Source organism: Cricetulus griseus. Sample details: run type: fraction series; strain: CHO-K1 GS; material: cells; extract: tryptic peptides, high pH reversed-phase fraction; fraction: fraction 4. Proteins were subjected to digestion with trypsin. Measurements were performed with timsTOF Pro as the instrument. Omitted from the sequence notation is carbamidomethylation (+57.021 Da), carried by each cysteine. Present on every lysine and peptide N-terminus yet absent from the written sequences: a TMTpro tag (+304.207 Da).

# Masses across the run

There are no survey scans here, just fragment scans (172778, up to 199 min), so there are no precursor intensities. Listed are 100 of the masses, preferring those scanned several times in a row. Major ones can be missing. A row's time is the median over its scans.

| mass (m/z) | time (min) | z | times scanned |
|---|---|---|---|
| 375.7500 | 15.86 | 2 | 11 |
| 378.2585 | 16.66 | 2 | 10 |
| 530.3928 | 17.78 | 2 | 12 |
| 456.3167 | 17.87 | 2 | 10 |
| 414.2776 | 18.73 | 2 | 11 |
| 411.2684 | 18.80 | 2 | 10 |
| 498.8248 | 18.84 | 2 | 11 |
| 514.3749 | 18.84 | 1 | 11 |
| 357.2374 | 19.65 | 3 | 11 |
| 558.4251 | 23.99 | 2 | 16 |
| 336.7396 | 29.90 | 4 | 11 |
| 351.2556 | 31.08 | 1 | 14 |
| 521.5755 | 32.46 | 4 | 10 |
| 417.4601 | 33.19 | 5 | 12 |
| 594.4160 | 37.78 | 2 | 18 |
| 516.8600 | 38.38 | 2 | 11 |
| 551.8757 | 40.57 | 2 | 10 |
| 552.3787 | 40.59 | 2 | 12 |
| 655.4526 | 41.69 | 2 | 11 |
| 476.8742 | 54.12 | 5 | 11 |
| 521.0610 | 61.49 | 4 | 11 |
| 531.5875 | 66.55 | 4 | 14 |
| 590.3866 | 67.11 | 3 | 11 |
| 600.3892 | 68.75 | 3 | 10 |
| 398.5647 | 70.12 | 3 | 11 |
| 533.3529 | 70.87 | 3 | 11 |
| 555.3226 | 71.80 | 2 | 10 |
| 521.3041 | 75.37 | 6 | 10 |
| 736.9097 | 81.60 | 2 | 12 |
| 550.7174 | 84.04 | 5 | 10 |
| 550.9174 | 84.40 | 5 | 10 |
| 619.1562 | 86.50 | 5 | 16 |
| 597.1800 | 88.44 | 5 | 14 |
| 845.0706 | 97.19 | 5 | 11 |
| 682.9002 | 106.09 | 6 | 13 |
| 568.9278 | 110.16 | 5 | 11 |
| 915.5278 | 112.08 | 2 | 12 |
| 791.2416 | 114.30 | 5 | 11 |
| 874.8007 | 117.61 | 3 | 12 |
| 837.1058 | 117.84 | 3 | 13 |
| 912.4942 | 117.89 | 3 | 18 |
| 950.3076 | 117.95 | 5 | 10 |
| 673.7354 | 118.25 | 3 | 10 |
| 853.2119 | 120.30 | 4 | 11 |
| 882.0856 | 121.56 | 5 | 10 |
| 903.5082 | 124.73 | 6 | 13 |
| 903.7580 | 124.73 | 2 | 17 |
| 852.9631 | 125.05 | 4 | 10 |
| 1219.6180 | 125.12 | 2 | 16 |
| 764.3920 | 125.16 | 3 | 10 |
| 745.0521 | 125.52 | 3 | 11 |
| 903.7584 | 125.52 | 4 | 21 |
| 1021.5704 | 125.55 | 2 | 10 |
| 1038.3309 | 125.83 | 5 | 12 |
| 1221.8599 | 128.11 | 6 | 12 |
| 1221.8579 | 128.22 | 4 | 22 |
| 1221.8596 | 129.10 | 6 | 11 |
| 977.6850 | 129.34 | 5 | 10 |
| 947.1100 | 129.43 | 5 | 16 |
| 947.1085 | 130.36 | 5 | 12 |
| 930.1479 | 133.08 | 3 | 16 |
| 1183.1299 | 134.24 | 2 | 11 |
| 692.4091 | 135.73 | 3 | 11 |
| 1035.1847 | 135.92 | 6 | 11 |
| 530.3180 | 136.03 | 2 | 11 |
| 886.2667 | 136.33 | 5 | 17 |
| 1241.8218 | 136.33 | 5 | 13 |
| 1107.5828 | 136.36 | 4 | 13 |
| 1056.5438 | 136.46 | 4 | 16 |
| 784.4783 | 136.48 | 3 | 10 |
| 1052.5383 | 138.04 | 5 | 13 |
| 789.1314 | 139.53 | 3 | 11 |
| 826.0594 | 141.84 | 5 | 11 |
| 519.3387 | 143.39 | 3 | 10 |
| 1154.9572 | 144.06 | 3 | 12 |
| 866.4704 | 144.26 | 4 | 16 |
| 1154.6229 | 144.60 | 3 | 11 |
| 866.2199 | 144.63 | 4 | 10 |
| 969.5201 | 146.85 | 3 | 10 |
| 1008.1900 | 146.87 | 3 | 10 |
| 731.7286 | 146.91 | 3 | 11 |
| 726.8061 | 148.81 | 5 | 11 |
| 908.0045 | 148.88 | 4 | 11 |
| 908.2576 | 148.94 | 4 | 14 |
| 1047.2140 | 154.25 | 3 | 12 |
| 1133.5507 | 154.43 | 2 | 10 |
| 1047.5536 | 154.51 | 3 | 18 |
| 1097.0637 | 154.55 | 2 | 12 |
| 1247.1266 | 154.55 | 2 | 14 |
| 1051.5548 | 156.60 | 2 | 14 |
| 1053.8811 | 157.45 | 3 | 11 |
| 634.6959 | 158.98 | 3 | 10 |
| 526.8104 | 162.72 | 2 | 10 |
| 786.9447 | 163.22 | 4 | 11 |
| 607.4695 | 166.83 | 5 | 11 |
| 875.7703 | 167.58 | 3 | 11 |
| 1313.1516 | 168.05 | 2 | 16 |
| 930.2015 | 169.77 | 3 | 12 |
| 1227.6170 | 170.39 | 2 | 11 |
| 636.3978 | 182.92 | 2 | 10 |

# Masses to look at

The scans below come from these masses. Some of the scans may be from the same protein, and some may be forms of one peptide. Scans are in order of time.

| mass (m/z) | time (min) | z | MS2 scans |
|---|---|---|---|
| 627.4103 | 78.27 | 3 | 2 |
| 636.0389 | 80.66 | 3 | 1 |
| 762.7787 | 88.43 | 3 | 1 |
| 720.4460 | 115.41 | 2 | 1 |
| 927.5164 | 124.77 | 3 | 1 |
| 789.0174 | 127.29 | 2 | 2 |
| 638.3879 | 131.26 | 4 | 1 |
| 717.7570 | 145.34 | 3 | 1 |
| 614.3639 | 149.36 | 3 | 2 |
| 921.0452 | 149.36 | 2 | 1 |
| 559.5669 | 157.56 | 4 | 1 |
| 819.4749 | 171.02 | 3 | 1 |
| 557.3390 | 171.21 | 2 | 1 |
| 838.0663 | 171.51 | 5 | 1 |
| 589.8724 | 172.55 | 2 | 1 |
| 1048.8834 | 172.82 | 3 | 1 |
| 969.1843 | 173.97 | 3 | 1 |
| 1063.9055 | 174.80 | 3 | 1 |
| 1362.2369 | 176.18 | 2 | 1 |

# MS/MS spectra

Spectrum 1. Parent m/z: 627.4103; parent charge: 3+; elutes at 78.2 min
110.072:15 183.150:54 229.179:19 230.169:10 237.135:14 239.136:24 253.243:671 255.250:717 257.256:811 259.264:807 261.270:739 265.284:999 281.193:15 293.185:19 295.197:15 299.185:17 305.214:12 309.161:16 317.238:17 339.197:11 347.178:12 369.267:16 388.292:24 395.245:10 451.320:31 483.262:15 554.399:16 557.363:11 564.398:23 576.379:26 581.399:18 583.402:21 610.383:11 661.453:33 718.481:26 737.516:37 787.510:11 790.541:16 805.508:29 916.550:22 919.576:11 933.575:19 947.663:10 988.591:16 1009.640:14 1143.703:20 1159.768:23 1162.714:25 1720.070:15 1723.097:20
Interpretation: KPIQSGPLK (high)
From: MICOS complex subunit MIC60 (Immt, A0A9J7GG24)
Identified fragments: 305.214 is cleaved tag; 369.267 is b1 2+; 451.320 is y1; 564.398 is y2; 610.383 is b6 2+; 661.453 is y3; 718.481 is y4; 737.516 is b1; 787.510 is y5-H2O; 805.508 is y5; 916.550 is y6-NH3; 933.575 is y6; 947.663 is b3; 1143.703 is y8

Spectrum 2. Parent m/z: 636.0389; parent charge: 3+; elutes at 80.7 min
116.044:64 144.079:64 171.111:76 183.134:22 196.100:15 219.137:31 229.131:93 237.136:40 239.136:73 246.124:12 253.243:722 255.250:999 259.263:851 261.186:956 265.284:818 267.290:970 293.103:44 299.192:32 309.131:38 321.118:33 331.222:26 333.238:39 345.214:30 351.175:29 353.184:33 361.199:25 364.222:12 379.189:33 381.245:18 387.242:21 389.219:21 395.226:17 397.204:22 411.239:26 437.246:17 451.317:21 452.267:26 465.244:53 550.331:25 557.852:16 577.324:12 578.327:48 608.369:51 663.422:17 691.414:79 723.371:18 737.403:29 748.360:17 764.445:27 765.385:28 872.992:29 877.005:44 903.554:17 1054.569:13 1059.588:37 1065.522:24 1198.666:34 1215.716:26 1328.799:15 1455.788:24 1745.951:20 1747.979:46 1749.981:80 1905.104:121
Interpretation: not identified

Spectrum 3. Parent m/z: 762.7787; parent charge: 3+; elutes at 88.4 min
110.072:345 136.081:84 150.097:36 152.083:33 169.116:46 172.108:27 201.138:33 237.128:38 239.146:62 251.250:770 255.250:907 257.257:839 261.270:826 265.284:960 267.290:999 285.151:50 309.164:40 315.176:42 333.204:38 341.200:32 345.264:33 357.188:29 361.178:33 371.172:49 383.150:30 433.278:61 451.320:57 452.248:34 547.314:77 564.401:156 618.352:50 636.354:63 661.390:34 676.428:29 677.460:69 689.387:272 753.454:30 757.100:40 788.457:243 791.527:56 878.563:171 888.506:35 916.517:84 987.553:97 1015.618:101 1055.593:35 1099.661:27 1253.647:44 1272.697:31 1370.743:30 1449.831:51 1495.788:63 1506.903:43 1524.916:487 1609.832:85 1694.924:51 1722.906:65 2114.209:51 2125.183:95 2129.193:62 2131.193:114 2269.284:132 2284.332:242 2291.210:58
Interpretation: QNAAVQAVNAHSNILK (very high)
From: MICOS complex subunit MIC60 (Immt, A0A9J7GG24)
Identified fragments: 110.072 is Imm-H; 451.320 is y1; 547.314 is b2; 564.401 is y2; 618.352 is b3; 661.390 is a4; 689.387 is b4; 757.100 is p-NH3 3+; 788.457 is b5; 791.527 is y4; 878.563 is y5; 916.517 is b6; 987.553 is b7; 1015.618 is y6; 1495.788 is b12; 1609.832 is b13; 1694.924 is a14; 1722.906 is b14

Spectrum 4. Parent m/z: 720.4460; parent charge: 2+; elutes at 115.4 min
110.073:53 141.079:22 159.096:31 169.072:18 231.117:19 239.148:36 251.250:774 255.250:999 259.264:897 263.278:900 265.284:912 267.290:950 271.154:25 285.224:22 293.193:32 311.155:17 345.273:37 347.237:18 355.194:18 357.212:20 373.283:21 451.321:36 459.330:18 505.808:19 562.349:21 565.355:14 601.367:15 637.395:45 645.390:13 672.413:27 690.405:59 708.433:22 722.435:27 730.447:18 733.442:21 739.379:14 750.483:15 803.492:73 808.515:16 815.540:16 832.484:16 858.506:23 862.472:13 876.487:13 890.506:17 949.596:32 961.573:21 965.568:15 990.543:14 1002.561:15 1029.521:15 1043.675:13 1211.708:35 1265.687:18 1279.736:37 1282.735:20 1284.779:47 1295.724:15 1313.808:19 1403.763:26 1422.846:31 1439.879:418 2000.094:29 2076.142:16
Interpretation: GLSQLWK (high)
From: Huntingtin-interacting protein 1 (I79_007259, G3HA18)
Identified fragments: 451.321 is y1; 562.349 is b3; 637.395 is y2; 690.405 is b4; 750.483 is y3; 803.492 is b5; 965.568 is y5; 1439.879 is p

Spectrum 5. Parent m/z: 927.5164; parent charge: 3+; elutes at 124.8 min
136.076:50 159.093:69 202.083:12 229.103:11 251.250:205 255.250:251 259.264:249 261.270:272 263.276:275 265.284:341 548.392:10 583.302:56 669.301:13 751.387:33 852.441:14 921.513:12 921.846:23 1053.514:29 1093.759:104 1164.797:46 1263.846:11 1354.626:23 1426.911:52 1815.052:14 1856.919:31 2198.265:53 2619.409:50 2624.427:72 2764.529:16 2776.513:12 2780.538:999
Interpretation: YDPATNSWDYVAPLKK (very high)
From: Kelch-like protein 22 (Klhl22, A0A8C2M4F1)
Identified fragments: 136.076 is Imm-Y; 159.093 is Imm-W; 583.302 is b2; 751.387 is b4; 852.441 is b5; 921.513 is p-H2O 3+; 921.846 is p-NH3 3+; 1053.514 is b7; 1093.759 is y4; 1164.797 is y5; 1263.846 is y6; 1354.626 is b9; 1426.911 is y7; 1815.052 is y10; 2198.265 is y14; 2780.538 is p

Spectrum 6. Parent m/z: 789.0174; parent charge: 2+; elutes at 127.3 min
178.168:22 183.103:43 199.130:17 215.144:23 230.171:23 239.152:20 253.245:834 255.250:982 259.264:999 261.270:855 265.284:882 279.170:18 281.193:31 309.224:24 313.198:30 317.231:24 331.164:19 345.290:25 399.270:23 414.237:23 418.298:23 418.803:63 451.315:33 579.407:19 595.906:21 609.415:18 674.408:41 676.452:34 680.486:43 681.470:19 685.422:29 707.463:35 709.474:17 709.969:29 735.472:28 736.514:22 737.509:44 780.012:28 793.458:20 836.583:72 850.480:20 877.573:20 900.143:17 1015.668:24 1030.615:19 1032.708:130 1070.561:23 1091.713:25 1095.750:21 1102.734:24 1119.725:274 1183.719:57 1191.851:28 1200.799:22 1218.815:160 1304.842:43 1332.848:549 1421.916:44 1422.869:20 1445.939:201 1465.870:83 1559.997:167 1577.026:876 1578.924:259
Interpretation: KPTAIVNII (high)
From: Protein ZNF365 isoform X2 (Znf365, A0A8C2M2H8)
Identified fragments: 737.509 is b1; 780.012 is p-H2O 2+; 1119.725 is b5; 1200.799 is b6-H2O; 1218.815 is b6; 1332.848 is b7; 1445.939 is b8; 1577.026 is p

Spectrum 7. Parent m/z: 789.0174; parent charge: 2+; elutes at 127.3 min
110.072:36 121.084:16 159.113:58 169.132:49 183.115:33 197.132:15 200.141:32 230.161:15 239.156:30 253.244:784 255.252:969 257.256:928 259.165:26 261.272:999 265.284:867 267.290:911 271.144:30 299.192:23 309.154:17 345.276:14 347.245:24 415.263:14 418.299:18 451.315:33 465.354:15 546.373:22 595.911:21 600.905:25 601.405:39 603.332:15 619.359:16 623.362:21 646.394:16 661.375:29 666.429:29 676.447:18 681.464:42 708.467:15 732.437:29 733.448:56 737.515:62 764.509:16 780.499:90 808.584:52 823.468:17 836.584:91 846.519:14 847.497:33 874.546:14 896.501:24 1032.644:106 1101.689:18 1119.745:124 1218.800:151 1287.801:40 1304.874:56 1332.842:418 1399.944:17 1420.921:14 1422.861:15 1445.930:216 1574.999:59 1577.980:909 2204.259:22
Same precursor as scan 6 and at about the same time. The peaks in common include scan 6's b1, b5, b6, b7 and b8.
Interpretation: KPTAIVNII (high)
From: Protein ZNF365 isoform X2 (Znf365, A0A8C2M2H8)
Identified fragments: 600.905 is b6-H2O 2+; 737.515 is b1; 780.499 is p-NH3 2+; 1119.745 is b5; 1218.800 is b6; 1332.842 is b7; 1445.930 is b8

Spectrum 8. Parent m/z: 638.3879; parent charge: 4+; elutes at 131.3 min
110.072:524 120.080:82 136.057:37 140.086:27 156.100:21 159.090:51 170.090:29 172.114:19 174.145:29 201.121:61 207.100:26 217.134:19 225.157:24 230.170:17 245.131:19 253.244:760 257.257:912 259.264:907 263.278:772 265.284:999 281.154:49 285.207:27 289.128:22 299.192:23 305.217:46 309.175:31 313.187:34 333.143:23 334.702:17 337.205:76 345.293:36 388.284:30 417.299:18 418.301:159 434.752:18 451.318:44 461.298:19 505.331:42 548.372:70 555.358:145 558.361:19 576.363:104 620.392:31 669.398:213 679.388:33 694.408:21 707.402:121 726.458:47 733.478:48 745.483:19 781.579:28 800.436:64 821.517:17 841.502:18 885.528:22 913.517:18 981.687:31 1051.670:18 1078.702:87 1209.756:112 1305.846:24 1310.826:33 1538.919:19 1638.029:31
Interpretation: LHNMIVDLDNVVKK (very high)
From: MICOS complex subunit MIC60 (Immt, A0A9J7GG24)
Identified fragments: 110.072 is Imm-H; 418.301 is b1; 451.318 is y1; 555.358 is b2; 669.398 is b3; 800.436 is b4; 885.528 is a5; 913.517 is b5; 1310.826 is y6; 1538.919 is y8; 1638.029 is y9

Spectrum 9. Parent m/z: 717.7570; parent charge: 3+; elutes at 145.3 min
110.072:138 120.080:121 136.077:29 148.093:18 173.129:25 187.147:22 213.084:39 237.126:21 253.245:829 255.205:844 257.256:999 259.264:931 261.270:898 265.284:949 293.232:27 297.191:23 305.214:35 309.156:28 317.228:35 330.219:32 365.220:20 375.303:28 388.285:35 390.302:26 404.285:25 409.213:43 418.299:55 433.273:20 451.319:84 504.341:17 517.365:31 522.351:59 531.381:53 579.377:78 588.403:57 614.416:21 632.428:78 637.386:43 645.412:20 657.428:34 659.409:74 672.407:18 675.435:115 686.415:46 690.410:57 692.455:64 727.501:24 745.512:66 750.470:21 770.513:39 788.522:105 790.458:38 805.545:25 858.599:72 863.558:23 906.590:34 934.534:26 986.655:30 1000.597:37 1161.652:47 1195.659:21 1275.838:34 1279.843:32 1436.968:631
Interpretation: VIASLPDLTFMHAK (high)
From: Aftiphilin isoform X2 (Aftph, A0A9J7KEX4)
Identified fragments: 110.072 is Imm-H; 120.080 is Imm-F; 305.214 is cleaved tag; 404.285 is b1; 451.319 is y1; 517.365 is b2; 522.351 is y2; 588.403 is b3; 657.428 is b4-H2O; 659.409 is y3; 675.435 is b4; 770.513 is b5-H2O; 788.522 is b5; 790.458 is y4; 1000.597 is b7

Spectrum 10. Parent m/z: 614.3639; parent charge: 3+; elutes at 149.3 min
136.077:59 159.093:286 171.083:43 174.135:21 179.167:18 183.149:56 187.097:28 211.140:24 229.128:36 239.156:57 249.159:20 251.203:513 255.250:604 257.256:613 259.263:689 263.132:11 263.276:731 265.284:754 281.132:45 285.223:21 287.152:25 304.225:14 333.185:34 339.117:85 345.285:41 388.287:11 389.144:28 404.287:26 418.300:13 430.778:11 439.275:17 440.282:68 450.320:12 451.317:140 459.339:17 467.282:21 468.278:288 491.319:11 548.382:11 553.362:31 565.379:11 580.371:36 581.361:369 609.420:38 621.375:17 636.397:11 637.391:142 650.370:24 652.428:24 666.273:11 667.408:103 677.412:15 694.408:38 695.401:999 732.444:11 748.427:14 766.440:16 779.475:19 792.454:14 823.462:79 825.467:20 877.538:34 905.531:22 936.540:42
Interpretation: YLNPLLGEWK (very high)
From: Kelch-like protein 22 (Klhl22, A0A8C2M4F1)
Identified fragments: 136.077 is Imm-Y; 159.093 is Imm-W; 440.282 is a1; 451.317 is y1; 468.278 is b1; 553.362 is a2; 581.361 is b2; 637.391 is y2; 667.408 is a3; 695.401 is b3; 748.427 is y3-H2O; 766.440 is y3; 792.454 is b4; 823.462 is y4; 877.538 is a5; 905.531 is b5; 936.540 is y5

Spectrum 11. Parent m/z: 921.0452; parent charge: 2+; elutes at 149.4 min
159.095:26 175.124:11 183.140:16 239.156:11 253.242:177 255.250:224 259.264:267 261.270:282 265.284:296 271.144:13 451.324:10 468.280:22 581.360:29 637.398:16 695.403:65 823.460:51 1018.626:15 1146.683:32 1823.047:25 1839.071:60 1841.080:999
The same neutral mass as scan 10, in a different charge state and at about the same time. The peaks in common include scan 10's b1, b2, b3, y1, y2 and y4.
Interpretation: YLNPLLGEWK (high)
From: Kelch-like protein 22 (Klhl22, A0A8C2M4F1)
Identified fragments: 451.324 is y1; 468.280 is b1; 581.360 is b2; 637.398 is y2; 695.403 is b3; 823.460 is y4; 1018.626 is b6; 1146.683 is y7; 1841.080 is p

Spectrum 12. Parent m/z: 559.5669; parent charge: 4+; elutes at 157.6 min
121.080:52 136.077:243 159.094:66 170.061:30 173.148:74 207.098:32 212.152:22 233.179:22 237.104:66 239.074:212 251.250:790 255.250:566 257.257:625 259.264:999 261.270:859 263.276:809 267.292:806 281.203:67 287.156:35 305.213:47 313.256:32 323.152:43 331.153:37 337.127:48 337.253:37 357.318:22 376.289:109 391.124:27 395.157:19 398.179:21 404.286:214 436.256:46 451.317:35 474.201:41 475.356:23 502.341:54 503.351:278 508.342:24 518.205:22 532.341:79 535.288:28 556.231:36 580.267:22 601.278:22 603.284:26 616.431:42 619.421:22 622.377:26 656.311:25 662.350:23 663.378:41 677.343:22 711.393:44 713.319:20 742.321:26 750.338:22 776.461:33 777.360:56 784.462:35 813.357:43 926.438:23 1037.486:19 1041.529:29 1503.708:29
Interpretation: no reliable match

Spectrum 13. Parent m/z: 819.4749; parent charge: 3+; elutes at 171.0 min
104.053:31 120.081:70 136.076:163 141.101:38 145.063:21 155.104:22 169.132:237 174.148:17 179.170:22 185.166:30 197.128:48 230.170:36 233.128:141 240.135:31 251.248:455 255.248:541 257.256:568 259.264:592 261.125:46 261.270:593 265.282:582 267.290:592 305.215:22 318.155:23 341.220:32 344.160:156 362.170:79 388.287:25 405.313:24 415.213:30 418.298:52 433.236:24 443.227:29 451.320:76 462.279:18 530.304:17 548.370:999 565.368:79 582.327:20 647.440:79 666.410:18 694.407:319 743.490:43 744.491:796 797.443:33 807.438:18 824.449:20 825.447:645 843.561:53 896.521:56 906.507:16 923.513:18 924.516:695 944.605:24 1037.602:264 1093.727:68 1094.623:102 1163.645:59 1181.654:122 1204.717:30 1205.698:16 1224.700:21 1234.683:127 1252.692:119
Interpretation: LFEMVLGSAPYTVPVPK (very high)
From: MICOS complex subunit MIC60 (Immt, A0A9J7GG24)
Identified fragments: 104.053 is Imm-M; 120.081 is Imm-F; 136.076 is Imm-Y; 169.132 is int VP-CO; 197.128 is int VP; 233.128 is int PY-CO; 261.125 is int PY; 305.215 is cleaved tag; 344.160 is int PYT-H2O; 362.170 is int PYT; 418.298 is b1; 451.320 is y1; 548.370 is y2; 565.368 is b2; 647.440 is y3; 666.410 is a3; 694.407 is b3; 744.491 is y4; 807.438 is b4-H2O; 825.447 is b4; 843.561 is y5; 896.521 is a5; 906.507 is b5-H2O; 924.516 is b5; 944.605 is y6; 1037.602 is b6; 1094.623 is b7; 1163.645 is b8-H2O; 1181.654 is b8; 1204.717 is y8; 1224.700 is a9; 1234.683 is b9-H2O; 1252.692 is b9

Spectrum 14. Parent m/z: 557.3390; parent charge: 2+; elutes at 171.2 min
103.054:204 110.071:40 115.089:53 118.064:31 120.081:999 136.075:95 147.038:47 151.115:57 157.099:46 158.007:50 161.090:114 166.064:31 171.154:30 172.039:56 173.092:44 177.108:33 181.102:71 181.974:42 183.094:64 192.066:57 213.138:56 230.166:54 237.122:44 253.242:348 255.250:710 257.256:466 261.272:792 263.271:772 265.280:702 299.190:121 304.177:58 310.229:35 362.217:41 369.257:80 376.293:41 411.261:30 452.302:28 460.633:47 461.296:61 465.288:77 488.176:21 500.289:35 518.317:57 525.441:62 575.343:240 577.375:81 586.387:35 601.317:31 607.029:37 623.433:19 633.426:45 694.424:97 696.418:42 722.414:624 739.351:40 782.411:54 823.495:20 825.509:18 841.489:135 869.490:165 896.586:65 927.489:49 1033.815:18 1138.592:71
Interpretation: unidentified

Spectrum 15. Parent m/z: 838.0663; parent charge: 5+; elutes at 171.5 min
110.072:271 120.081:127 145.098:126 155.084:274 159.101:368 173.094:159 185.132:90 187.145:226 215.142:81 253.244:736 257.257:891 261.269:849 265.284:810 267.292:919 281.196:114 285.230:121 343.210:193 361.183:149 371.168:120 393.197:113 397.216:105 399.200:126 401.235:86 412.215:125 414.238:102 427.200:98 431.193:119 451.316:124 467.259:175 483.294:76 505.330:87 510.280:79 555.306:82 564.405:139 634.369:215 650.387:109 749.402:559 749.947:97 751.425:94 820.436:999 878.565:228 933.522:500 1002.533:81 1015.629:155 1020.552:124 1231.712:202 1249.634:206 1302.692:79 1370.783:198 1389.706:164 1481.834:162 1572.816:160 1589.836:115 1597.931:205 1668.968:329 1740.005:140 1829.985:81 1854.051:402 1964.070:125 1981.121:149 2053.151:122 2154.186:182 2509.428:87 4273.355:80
Relative to scan 3, the neutral mass is about 1899.98 Da heavier. Recurring here: that scan's y1, y2, y5 and y6.
Interpretation: SLEDALSQTASVTLQAITAQNAAVQAVNAHSNILK (very high)
From: MICOS complex subunit MIC60 (Immt, A0A9J7GG24)
Identified fragments: 110.072 is Imm-H; 451.316 is y1; 505.330 is b2; 564.405 is y2; 634.369 is b3; 650.387 is y9 2+; 749.402 is b4; 749.947 is y11 2+; 820.436 is b5; 878.565 is y5; 933.522 is b6; 1002.533 is b7-H2O; 1015.629 is y6; 1020.552 is b7; 1302.692 is b10-H2O; 1370.783 is y10; 1389.706 is b11-H2O; 1481.834 is y11-NH3; 1589.836 is b13-H2O; 1597.931 is y12; 1668.968 is y13; 1740.005 is y14; 1854.051 is y15; 1964.070 is y16-H2O; 2053.151 is y17; 2154.186 is y18

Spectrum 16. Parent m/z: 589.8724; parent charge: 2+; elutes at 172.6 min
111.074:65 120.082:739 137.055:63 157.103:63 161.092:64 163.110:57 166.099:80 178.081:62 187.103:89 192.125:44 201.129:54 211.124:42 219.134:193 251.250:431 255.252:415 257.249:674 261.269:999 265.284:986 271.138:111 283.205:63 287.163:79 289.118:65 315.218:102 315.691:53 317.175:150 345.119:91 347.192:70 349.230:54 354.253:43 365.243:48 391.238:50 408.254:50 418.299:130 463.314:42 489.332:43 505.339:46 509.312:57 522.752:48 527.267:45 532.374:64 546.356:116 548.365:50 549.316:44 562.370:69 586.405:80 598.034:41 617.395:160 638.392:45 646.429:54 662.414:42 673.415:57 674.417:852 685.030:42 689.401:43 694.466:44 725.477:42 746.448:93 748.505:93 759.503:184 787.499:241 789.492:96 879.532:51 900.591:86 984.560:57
Interpretation: IAGAGLLFI (very high)
From: MICOS complex subunit MIC60 (Immt, A0A9J7GG24)
Identified fragments: 120.082 is Imm-F; 418.299 is b1; 489.332 is b2; 505.339 is y4; 546.356 is b3; 617.395 is b4; 674.417 is b5; 759.503 is a6; 787.499 is b6; 900.591 is b7

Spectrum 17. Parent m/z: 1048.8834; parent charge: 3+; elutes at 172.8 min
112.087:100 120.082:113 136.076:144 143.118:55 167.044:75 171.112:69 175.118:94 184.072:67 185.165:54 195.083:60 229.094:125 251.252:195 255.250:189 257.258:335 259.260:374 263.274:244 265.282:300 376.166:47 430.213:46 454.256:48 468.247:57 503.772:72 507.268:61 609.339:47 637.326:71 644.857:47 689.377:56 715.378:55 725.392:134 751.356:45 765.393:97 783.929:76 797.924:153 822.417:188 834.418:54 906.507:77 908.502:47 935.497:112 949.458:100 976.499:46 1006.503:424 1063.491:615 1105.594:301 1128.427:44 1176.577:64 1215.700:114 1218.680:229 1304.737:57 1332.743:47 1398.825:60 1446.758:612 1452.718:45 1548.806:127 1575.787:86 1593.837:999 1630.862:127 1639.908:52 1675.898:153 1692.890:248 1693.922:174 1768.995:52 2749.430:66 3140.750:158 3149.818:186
Interpretation: MSNQGIAVLNNFVYLIGGDNNVQGFR (very high)
From: Kelch-like protein 22 (Klhl22, A0A8C2M4F1)
Identified fragments: 112.087 is Imm-R-NH3; 120.082 is Imm-F; 136.076 is Imm-Y; 143.118 is int GI-CO; 171.112 is int GI; 175.118 is y1; 229.094 is int NN; 507.268 is y4; 609.339 is a3; 637.326 is b3; 765.393 is b4; 822.417 is b5; 834.418 is y7; 935.497 is b6; 949.458 is y8; 1063.491 is y10; 1105.594 is b8; 1176.577 is y11; 1218.680 is b9; 1304.737 is a10; 1332.743 is b10; 1446.758 is b11; 1452.718 is y13; 1593.837 is b12; 1675.898 is b13-NH3; 1692.890 is b13; 2749.430 is b23-NH3

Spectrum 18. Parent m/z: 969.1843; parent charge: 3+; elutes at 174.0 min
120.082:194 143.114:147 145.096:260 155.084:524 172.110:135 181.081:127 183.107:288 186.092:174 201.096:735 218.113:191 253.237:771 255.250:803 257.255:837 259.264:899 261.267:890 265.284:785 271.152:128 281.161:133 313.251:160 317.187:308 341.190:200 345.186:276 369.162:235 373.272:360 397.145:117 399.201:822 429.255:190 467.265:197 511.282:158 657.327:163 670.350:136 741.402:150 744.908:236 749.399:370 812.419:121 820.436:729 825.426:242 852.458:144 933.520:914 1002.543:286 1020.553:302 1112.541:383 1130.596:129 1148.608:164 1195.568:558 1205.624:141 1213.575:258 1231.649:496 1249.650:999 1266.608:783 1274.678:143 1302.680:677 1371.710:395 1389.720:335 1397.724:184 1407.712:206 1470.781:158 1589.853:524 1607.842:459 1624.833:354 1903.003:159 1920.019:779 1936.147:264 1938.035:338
Relative to scan 15, this peptide measures about 1280.76 Da lighter. Recurring here: that scan's b4, b5, b6 and b7.
Interpretation: SLEDALSQTASVTLQAITAQNAAVQA (high)
From: MICOS complex subunit MIC60 (Immt, A0A9J7GG24)
Identified fragments: 218.113 is y2; 749.399 is b4; 820.436 is b5; 933.520 is b6; 1002.543 is b7-H2O; 1020.553 is b7; 1130.596 is b8-H2O; 1148.608 is b8; 1231.649 is b9-H2O; 1249.650 is b9; 1302.680 is b10-H2O; 1389.720 is b11-H2O; 1607.842 is b13; 1903.003 is b16-NH3; 1920.019 is b16

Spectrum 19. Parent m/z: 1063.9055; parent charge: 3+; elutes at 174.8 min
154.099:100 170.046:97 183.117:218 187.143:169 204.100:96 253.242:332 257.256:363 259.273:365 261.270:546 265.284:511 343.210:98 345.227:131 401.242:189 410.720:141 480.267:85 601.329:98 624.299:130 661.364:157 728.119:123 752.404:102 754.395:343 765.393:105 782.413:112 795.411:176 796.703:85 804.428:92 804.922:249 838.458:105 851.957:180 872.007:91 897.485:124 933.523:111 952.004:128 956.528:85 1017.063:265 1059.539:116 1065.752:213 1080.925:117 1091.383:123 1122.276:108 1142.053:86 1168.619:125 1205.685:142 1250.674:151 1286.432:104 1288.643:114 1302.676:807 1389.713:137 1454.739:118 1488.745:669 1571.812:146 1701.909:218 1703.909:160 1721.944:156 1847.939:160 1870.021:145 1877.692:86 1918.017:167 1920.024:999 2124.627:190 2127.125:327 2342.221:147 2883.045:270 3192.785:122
Interpretation: SLEDALSQTASVTLQAITAQNAAVQAVNA (low)
From: MICOS complex subunit MIC60 (Immt, A0A9J7GG24), if the peptide is right
Identified fragments: 204.100 is y2; 401.242 is int SVTL; 601.329 is y6; 933.523 is b6; 1302.676 is b10-H2O; 1389.713 is b11-H2O; 1703.909 is b14-NH3; 1870.021 is y19; 1920.024 is b16

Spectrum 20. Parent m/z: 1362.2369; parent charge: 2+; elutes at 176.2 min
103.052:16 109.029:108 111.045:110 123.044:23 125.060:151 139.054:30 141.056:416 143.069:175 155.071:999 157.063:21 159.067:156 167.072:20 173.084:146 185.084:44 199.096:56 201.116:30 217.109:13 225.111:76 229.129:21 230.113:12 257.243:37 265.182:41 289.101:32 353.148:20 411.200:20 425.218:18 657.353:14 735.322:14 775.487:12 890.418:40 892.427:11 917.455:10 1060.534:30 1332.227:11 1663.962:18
Interpretation: QIVEILTAYASAVGIGTTQVQQE (low)
From: MICOS complex subunit MIC60 (Immt, A0A9J7GG24), if the peptide is right
Identified fragments: 890.418 is y8; 1060.534 is y10; 1663.962 is b13

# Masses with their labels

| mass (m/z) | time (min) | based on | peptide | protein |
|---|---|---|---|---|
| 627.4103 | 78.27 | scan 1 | KPIQSGPLK | Immt |
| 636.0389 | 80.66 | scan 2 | not assigned | - |
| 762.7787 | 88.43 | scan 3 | QNAAVQAVNAHSNILK | Immt |
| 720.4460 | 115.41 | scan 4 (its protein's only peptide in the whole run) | GLSQLWK | Huntingtin-interacting protein 1 (G3HA18) (rests on one peptide) |
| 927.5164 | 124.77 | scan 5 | YDPATNSWDYVAPLKK | Klhl22 |
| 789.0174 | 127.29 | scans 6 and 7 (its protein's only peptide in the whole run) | KPTAIVNII | Znf365 (rests on one peptide) |
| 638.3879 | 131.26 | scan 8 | LHNMIVDLDNVVKK | Immt |
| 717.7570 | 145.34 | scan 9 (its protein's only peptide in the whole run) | VIASLPDLTFMHAK | Aftph (rests on one peptide) |
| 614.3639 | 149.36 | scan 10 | YLNPLLGEWK | Klhl22 |
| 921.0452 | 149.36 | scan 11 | YLNPLLGEWK | Klhl22 |
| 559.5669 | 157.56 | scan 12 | not assigned | - |
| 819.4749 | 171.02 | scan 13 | LFEMVLGSAPYTVPVPK | Immt |
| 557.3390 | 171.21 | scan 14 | not assigned | - |
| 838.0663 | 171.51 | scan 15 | SLEDALSQTASVTLQAITAQNAAVQAVNAHSNILK | Immt |
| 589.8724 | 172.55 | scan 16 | IAGAGLLFI | Immt |
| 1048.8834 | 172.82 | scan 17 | MSNQGIAVLNNFVYLIGGDNNVQGFR | Klhl22 |
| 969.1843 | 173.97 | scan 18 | SLEDALSQTASVTLQAITAQNAAVQA | Immt |
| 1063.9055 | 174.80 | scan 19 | SLEDALSQTASVTLQAITAQNAAVQAVNA (uncertain) | Immt, if the peptide is right |
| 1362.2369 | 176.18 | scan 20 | QIVEILTAYASAVGIGTTQVQQE (uncertain) | Immt, if the peptide is right |

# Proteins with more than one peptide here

- Scans 1, 3, 8, 13, 15, 16 and 18: 7 peptides of MICOS complex subunit MIC60 (Immt, A0A9J7GG24). These scans cover residues 46-54, 85-110, 218-252 and 326-339 of its 753 residues. Scans 19 and 20 may belong here too.
- Scans 5, 10, 11 and 17: 3 peptides of Kelch-like protein 22 (Klhl22, A0A8C2M4F1). These scans cover residues 320-329, 339-364 and 419-434 of its 635 residues.